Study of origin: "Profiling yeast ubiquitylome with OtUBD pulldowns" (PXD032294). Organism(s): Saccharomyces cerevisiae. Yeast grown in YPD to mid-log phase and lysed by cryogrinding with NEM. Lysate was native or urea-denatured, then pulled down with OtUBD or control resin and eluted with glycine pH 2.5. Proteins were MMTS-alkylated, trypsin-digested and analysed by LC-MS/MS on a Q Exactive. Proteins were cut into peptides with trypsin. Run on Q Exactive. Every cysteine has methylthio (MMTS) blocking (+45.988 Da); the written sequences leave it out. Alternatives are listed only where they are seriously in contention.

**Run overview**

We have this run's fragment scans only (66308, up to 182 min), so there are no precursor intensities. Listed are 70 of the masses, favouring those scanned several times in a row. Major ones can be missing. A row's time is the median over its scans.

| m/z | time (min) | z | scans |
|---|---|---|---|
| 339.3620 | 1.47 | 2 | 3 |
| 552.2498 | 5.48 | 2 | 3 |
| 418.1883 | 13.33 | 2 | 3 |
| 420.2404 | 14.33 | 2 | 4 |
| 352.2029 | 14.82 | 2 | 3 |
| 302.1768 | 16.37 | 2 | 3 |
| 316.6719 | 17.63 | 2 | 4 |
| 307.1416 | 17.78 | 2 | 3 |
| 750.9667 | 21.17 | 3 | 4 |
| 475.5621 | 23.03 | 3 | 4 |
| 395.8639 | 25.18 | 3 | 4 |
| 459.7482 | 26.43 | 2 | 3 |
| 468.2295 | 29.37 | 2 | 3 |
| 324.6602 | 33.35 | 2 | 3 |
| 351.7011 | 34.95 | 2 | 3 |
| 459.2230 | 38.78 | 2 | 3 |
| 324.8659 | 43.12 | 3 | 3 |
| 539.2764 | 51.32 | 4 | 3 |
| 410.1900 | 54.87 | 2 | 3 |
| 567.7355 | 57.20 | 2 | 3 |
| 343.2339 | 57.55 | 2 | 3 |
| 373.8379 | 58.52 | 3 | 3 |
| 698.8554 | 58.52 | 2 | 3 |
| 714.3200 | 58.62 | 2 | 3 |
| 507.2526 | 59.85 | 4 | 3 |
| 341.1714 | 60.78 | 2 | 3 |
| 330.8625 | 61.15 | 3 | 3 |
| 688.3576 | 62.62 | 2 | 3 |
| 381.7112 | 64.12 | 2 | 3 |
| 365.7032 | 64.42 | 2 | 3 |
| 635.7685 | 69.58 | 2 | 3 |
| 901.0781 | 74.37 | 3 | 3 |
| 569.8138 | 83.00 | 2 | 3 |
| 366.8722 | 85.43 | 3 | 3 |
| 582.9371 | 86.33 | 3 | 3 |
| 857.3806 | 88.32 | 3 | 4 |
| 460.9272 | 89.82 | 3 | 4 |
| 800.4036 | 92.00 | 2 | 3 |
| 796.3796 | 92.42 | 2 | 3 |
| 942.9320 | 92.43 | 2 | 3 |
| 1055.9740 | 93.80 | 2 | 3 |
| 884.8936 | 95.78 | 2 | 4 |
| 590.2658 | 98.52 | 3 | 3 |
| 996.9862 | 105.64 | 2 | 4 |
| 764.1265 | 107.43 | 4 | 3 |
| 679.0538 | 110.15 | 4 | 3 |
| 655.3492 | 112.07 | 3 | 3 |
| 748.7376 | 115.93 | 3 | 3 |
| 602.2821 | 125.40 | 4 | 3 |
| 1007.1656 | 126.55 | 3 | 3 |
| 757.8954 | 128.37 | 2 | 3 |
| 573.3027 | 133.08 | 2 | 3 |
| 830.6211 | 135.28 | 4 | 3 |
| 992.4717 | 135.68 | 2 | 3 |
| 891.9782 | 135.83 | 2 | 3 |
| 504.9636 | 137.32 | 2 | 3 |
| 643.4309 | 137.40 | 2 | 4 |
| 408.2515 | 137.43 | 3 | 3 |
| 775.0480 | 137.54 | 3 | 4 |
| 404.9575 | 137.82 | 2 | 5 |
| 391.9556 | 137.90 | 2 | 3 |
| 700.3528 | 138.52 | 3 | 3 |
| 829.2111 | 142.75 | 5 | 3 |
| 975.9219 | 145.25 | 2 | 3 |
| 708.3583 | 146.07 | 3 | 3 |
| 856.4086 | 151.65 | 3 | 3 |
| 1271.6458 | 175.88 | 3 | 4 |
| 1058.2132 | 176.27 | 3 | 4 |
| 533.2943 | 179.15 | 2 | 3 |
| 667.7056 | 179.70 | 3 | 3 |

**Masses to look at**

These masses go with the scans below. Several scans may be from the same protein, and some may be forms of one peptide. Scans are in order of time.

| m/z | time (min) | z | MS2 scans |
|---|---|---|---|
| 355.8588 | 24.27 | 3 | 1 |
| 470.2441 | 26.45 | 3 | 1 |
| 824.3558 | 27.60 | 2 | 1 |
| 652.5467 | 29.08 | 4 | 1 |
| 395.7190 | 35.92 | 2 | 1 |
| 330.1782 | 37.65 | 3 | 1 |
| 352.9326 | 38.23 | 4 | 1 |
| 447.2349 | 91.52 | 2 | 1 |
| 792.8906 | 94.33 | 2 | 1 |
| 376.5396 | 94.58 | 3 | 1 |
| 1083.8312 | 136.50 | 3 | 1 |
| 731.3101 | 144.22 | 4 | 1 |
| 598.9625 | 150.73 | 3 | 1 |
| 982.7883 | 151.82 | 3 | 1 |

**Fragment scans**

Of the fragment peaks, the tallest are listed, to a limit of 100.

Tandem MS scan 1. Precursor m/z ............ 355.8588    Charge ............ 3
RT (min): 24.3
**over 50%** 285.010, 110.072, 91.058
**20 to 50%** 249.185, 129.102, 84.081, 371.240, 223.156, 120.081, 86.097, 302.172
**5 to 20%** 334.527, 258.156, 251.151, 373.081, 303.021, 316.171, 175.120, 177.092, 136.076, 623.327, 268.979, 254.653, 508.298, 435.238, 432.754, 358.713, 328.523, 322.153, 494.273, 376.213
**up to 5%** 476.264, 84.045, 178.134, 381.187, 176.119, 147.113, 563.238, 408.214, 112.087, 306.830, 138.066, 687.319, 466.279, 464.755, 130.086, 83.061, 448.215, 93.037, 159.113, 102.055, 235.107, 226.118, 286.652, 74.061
Peak assignments:
imm K-NH3 84.081
imm L/I 86.097
imm H 110.072
imm R-NH3 112.087
y1 175.120
a2 223.156
b2 251.151
y4-CH4SO^2+ 254.653
y2-CH4SO 258.156
y4^2+ 286.652
b5^2+ 316.171
y2 322.153
precursor-CH4SO^3+ 334.527
y3-CH4SO 371.240
y6-CH4SO^2+ 376.213
internal KDH 381.187
y6^2+ 408.214
y7-CH4SO^2+ 432.754
y3 435.238
y7^2+ 464.755
a4 466.279
b4-H2O 476.264
b4 494.273
y4-CH4SO 508.298
y5-CH4SO 623.327
y5 687.319
First choice: HIKDHLM[+15.9949]R, 0.99

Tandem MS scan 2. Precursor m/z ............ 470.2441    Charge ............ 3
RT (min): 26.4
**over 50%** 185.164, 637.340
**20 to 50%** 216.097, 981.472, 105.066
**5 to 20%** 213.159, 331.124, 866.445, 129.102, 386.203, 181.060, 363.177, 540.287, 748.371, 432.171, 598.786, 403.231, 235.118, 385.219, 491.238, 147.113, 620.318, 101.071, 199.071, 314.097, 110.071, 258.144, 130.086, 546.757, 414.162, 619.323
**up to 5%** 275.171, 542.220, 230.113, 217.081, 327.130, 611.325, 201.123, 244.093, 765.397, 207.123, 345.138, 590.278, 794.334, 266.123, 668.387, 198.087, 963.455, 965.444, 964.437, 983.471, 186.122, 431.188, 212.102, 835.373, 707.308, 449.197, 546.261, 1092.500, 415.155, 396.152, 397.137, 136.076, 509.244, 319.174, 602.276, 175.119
Peak assignments:
imm Q 101.071
imm H 110.071
y1-H2O 129.102
y1-NH3 130.086
y1 147.113
a2 185.164
internal SQ-H2O 198.087
internal DT-H2O 199.071
internal IS 201.123
internal PH-CO 207.123
internal TQ-H2O 212.102
b2 213.159
internal SQ 216.097
internal DT 217.081
internal TQ 230.113
internal PH 235.118
internal QD 244.093
y2-NH3 258.144
internal HQ 266.123
y2 275.171
y5^2+ 319.174
internal QDT-H2O 327.130
internal SQD 331.124
internal QDT 345.138
internal QPH 363.177
y3-H2O 385.219
y3-NH3 386.203
y3 403.231
internal SQDT 432.171
y8^2+ 491.238
y4 540.287
y9-H2O^2+ 546.261
y9-NH3^2+ 546.757
y10^2+ 598.786
y5-NH3 620.318
y5 637.340
y6-NH3 748.371
y6 765.397
y7 866.445
y8-H2O 963.455
y8-NH3 964.437
y8-NH3 13C 965.444
y8 981.472
y9-NH3 1092.500
First choice: VISQDTQPHQQK, 0.99

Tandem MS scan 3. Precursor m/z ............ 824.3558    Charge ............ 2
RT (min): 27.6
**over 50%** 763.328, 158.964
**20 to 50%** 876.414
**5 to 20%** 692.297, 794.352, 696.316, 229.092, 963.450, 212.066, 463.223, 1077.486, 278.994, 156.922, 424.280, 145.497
Peak assignments:
b2-NH3 212.066
b2 229.092
y4 463.223
y6 692.297
y7 763.328
y8 876.414
y9 963.450
y10 1077.486
First choice: NNNNNNSIANDSNSR, 0.99

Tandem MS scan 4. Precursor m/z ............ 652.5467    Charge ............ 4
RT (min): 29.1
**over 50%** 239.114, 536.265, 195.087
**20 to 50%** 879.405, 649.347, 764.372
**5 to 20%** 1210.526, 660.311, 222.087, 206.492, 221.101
Peak assignments:
internal HG 195.087
b2-H2O 221.101
b2 239.114
y5 536.265
y6 649.347
b6 660.311
y7 764.372
y8 879.405
y11 1210.526
First choice: THGLNHQNKNHNDDTDDLSNSTK at M+2, 0.85

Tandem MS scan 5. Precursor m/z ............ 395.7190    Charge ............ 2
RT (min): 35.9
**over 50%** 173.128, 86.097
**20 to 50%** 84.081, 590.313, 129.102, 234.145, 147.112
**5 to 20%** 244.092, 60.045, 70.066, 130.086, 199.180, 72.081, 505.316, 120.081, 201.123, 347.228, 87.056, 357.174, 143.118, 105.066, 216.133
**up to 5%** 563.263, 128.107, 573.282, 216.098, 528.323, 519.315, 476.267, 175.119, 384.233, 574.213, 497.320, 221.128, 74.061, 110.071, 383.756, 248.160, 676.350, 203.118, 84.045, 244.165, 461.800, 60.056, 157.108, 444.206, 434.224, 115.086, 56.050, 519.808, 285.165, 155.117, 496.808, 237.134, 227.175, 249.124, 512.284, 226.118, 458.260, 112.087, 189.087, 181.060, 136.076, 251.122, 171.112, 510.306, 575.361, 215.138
Peak assignments:
a1 60.045
imm E-H2O 84.045
imm K-NH3 84.081
imm L/I 86.097
imm N 87.056
y1-H2O 129.102
y1-NH3 130.086
y1 147.112
a2 173.128
b2 201.123
internal NE-CO 216.098
y2-H2O 216.133
y2 234.145
internal NE 244.092
y3 347.228
internal INE 357.174
b4 444.206
y4-H2O 458.260
y4 476.267
y5-NH3 573.282
y5 590.313
First choice: SINEISK, 0.99

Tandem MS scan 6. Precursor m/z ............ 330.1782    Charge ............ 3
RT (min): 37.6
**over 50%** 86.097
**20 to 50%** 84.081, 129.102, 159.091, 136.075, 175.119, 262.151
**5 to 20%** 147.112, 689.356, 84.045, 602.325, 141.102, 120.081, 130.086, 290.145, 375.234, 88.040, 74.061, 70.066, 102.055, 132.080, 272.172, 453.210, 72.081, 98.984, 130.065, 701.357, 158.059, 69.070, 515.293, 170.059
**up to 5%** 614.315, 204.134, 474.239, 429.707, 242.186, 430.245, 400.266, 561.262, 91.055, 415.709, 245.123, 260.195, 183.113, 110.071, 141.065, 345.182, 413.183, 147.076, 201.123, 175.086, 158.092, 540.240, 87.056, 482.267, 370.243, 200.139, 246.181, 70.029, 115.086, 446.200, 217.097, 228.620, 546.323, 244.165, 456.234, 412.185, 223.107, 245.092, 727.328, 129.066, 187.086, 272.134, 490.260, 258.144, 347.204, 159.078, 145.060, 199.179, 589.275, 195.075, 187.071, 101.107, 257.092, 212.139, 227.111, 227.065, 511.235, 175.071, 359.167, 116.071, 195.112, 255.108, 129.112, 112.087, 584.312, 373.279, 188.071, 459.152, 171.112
Peak assignments:
imm P 70.066
y1^2+ 74.061
imm K-NH3 84.081
imm L/I 86.097
imm D 88.040
imm K 101.107
imm R-NH3 112.087
y1-H2O 129.102
imm R 129.112
y1-NH3 130.086
y1 147.112
imm W 159.091
y2 244.165
a2 272.172
y6^2+ 345.182
internal SDR 359.167
y3 400.266
y7-NH3^2+ 429.707
internal SSDR 446.200
b4 474.239
y4 515.293
y5-H2O 584.312
y5 602.325
y6 689.356
First choice: IWSSDRPK, 0.99

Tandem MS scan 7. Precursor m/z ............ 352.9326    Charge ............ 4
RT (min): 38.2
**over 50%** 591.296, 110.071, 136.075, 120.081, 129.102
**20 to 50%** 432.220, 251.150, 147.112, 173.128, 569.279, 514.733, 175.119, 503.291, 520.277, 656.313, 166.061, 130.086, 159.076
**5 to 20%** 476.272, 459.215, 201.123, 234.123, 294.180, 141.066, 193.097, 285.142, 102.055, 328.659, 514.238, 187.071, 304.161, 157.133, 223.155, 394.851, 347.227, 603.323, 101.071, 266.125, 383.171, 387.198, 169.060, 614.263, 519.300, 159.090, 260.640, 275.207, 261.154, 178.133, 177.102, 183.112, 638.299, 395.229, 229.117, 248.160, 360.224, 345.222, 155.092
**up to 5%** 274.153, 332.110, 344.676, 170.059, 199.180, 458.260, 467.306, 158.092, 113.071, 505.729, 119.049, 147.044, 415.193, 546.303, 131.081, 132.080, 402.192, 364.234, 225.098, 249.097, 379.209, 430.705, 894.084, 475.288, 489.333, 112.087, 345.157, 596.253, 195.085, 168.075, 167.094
Peak assignments:
imm Q 101.071
imm E 102.055
imm H 110.071
imm R-NH3 112.087
imm F 120.081
y1-NH3 158.092
y1 175.119
a2 199.180
y4^2+ 285.142
y2 304.161
y5^2+ 328.659
b3 364.234
internal LHQ 379.209
y10^3+ 394.851
y6^2+ 402.192
y3-NH3 415.193
y7^2+ 430.705
y3 432.220
y8^2+ 459.215
y9-H2O^2+ 514.238
y9-NH3^2+ 514.733
y4 569.279
y5-H2O 638.299
y5 656.313
First choice: LLHQGGFSHQER, 0.99

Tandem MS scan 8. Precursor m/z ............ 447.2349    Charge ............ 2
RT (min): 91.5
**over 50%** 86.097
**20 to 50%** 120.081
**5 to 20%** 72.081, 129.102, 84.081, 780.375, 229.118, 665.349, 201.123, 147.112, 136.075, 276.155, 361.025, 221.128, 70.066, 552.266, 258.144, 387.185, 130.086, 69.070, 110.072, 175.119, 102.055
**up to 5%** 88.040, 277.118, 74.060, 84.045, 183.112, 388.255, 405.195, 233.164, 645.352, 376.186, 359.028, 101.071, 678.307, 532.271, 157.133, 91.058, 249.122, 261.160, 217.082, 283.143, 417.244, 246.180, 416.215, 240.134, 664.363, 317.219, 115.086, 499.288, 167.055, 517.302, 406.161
Peak assignments:
imm E-H2O 84.045
imm K-NH3 84.081
imm L/I 86.097
imm D 88.040
imm E 102.055
imm F 120.081
y1-H2O 129.102
y1-NH3 130.086
y1 147.112
a2 201.123
b2 229.118
internal LF-CO 233.164
internal FE-CO 249.122
y2-H2O 258.144
internal LF 261.160
y2 276.155
internal FE 277.118
internal DLF 376.186
y3-H2O 387.185
y3 405.195
internal FEE 406.161
y4 552.266
y5 665.349
y6 780.375
First choice: IDLFEEK, 0.99

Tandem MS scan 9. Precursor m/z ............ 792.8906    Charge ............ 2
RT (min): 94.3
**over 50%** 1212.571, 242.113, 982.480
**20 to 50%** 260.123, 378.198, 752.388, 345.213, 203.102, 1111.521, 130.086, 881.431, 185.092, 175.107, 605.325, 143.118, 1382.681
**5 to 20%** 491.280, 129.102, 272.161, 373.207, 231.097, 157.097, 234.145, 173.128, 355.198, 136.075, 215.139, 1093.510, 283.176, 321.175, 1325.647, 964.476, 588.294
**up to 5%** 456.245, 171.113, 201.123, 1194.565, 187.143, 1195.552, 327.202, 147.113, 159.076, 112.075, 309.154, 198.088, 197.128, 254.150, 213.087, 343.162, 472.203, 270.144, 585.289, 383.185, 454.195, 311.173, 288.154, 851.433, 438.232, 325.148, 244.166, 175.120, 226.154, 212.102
Peak assignments:
y1-H2O 129.102
y1-NH3 130.086
internal GI-CO 143.118
y1 147.113
internal TG 159.076
internal GI 171.113
a2 175.107
b2-H2O 185.092
internal IT-CO 187.143
internal IT-H2O 197.128
b2 203.102
internal TE-H2O 213.087
internal IT 215.139
internal TE 231.097
y2 234.145
b3-H2O 242.113
internal TGI-H2O 254.150
b3 260.123
internal TGI 272.161
y3 321.175
a4 345.213
b4-H2O 355.198
b4 373.207
y4 378.198
b5-H2O 456.245
y5 491.280
b6-H2O 585.289
y6-NH3 588.294
y6 605.325
y7 752.388
y8 881.431
y9-H2O 964.476
y9 982.480
y10-H2O 1093.510
y10 1111.521
y11-H2O 1194.565
y11-NH3 1195.552
y11 1212.571
y12 1325.647
y13 1382.681
First choice: TTGITETEFNIGSSK, 0.99

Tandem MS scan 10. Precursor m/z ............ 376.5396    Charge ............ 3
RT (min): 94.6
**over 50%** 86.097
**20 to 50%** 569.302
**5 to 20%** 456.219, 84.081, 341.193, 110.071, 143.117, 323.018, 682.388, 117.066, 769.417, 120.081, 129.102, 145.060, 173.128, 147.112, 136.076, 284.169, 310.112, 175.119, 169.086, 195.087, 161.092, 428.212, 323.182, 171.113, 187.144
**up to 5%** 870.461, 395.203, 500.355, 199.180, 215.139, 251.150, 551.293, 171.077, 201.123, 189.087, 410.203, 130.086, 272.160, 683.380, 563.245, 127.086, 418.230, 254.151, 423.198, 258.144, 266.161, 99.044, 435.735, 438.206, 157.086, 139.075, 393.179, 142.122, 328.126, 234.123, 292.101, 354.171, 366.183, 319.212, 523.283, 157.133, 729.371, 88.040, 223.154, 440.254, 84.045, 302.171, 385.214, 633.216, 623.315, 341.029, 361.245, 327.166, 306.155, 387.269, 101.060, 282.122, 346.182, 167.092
Peak assignments:
imm K-NH3 84.081
imm L/I 86.097
imm D 88.040
imm H 110.071
a2 117.066
y1-H2O 129.102
y1-NH3 130.086
internal GL-CO 143.117
b2 145.060
y1 147.112
internal TS-CO 161.092
internal GH-CO 167.092
internal TS-H2O 171.077
internal GL 171.113
internal SL-CO 173.128
internal LT-CO 187.144
internal TS 189.087
internal GH 195.087
internal SL 201.123
internal LT 215.139
internal GLT-H2O 254.151
b3 258.144
y2-H2O 266.161
internal GLT 272.160
y2 284.169
internal LTS 302.171
internal DGH 310.112
y3-H2O 323.182
y3 341.193
y7^2+ 385.214
internal LDGH 423.198
b5-H2O 428.212
y8^2+ 435.735
y4-H2O 438.206
y4 456.219
y5-H2O 551.293
y5 569.302
y6 682.388
y7 769.417
y8 870.461
First choice: SGLTSLLDGHK, 0.99

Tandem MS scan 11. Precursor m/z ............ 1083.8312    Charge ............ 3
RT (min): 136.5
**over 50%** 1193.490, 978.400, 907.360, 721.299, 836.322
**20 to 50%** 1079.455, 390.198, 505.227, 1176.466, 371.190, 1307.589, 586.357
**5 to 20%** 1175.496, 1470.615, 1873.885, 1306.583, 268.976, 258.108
Peak assignments:
internal AAD 258.108
y3 390.198
y4 505.227
y6 721.299
y7 836.322
y8 907.360
y9 978.400
y10 1079.455
y20^2+ 1175.496
y11-NH3 1176.466
y11 1193.490
y12 1306.583
y12 13C 1307.589
First choice: AIIDADSITQHPDFQQYLNTAADTDDNEK, 0.90

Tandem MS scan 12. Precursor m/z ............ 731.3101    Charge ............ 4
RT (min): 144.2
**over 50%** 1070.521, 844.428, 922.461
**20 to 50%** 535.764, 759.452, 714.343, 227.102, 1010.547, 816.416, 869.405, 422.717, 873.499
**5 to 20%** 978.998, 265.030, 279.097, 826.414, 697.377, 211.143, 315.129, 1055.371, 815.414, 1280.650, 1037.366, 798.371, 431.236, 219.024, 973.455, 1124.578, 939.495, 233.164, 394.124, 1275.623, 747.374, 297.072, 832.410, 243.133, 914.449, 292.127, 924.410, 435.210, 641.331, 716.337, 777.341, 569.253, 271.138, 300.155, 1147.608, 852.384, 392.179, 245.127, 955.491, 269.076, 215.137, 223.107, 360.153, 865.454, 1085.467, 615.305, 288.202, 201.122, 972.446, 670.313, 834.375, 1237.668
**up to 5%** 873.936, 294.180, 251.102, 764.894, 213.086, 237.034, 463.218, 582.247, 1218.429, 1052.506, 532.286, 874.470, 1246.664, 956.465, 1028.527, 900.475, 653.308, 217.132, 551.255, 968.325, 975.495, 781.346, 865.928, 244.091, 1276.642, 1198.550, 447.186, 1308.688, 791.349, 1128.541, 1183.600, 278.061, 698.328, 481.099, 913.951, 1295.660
Peak assignments:
a2 237.034
b2 265.030
y2 294.180
internal PFD 360.153
internal CFP 394.124
y7^2+ 422.717
y3 431.236
internal PFDS 447.186
b4 481.099
y4 532.286
y9^2+ 535.764
internal PSQTH 551.255
y6 747.374
y7-H2O 826.414
y7 844.428
y8 973.455
b9-H2O 1037.366
y9-H2O 1052.506
b9 1055.371
y9 1070.521
y10 1183.600
b10 1218.429
y11 1280.650
First choice: CDTDKPFDSYQCFPLPEPSQTHFK, 0.99

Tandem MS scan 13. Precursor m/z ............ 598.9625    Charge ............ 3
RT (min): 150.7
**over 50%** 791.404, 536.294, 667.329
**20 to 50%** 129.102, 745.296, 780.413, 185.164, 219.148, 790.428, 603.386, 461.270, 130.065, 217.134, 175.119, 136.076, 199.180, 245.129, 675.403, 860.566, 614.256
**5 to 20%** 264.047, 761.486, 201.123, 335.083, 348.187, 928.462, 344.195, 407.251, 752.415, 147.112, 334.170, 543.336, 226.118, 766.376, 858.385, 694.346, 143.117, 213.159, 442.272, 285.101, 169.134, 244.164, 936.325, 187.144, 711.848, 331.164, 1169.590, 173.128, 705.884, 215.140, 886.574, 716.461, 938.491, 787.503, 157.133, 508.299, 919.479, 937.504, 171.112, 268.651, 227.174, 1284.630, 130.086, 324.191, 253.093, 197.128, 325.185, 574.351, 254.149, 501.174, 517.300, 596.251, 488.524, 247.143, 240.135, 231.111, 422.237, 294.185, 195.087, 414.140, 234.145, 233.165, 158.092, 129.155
Peak assignments:
y1-H2O 129.102
y1-NH3 130.086
y1 147.112
y2 234.145
b2 285.101
y3-NH3 331.164
y3 348.187
b3 414.140
y4 461.270
b4 501.174
y5 574.351
b5-H2O 596.251
b5 614.256
y6 675.403
b6 745.296
y7 790.428
b7 858.385
y8-H2O 919.479
y8 937.504
First choice: M[+15.9949]HESIMLFDTLLNSK, 0.99

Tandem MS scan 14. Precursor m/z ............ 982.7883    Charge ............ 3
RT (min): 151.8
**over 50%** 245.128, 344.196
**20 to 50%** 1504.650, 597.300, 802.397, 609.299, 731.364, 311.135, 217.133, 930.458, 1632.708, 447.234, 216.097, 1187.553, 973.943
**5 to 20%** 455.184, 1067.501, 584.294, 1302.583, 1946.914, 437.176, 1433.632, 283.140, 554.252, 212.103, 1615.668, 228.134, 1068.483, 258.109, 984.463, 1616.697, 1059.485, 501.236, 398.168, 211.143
Peak assignments:
internal SQ 216.097
internal QV 228.134
b3 258.109
b4-H2O 311.135
b5-H2O 398.168
y3 447.234
b6-H2O 455.184
b7-H2O 554.252
y4 584.294
y5 731.364
y6 802.397
y7 930.458
y16^2+ 973.943
y8 1059.485
y9 1187.553
y10 1302.583
y11 1433.632
y12 1504.650
y13-NH3 1615.668
y13 1632.708
y16 1946.914
First choice: EAGASGVELWSQVQAMDQEQAFHNWK, 0.99

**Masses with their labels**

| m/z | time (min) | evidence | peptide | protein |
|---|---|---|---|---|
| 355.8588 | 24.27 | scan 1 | HIKDHLM[+15.9949]R | REB1 |
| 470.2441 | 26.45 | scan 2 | VISQDTQPHQQK | REB1 |
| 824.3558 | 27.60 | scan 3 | NNNNNNSIANDSNSR | REB1 |
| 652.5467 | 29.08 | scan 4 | THGLNHQNKNHNDDTDDLSNSTK at M+2 | REB1 |
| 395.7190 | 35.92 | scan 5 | SINEISK | REB1 |
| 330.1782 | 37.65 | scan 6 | IWSSDRPK | REB1 |
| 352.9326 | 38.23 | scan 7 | LLHQGGFSHQER | GPA1 |
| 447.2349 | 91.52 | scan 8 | IDLFEEK | GPA1 |
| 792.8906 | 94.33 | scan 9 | TTGITETEFNIGSSK | GPA1 |
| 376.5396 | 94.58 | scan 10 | SGLTSLLDGHK | GPI16 |
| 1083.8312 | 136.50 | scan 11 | AIIDADSITQHPDFQQYLNTAADTDDNEK | REB1 |
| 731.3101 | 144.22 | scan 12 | CDTDKPFDSYQCFPLPEPSQTHFK | GPI16 |
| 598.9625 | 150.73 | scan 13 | M[+15.9949]HESIMLFDTLLNSK | GPA1 |
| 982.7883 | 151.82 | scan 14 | EAGASGVELWSQVQAMDQEQAFHNWK | GPI16 |

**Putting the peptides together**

- Scans 1, 2, 3, 4, 5, 6 and 11: 7 peptides of DNA-binding protein REB1 (REB1, P21538). These scans cover residues 180-194, 254-282, 285-315, 343-354, 435-442 and 788-794 of its 810 residues.
- Scans 7, 8, 9 and 13: 4 peptides of Guanine nucleotide-binding protein alpha-1 subunit (GPA1, P08539). These scans cover residues 63-74, 300-314, 362-376 and 390-396 of its 472 residues.
- Scans 10, 12 and 14: 3 peptides of GPI transamidase component GPI16 (GPI16, P38875). These scans cover residues 120-145, 219-229 and 290-313 of its 610 residues.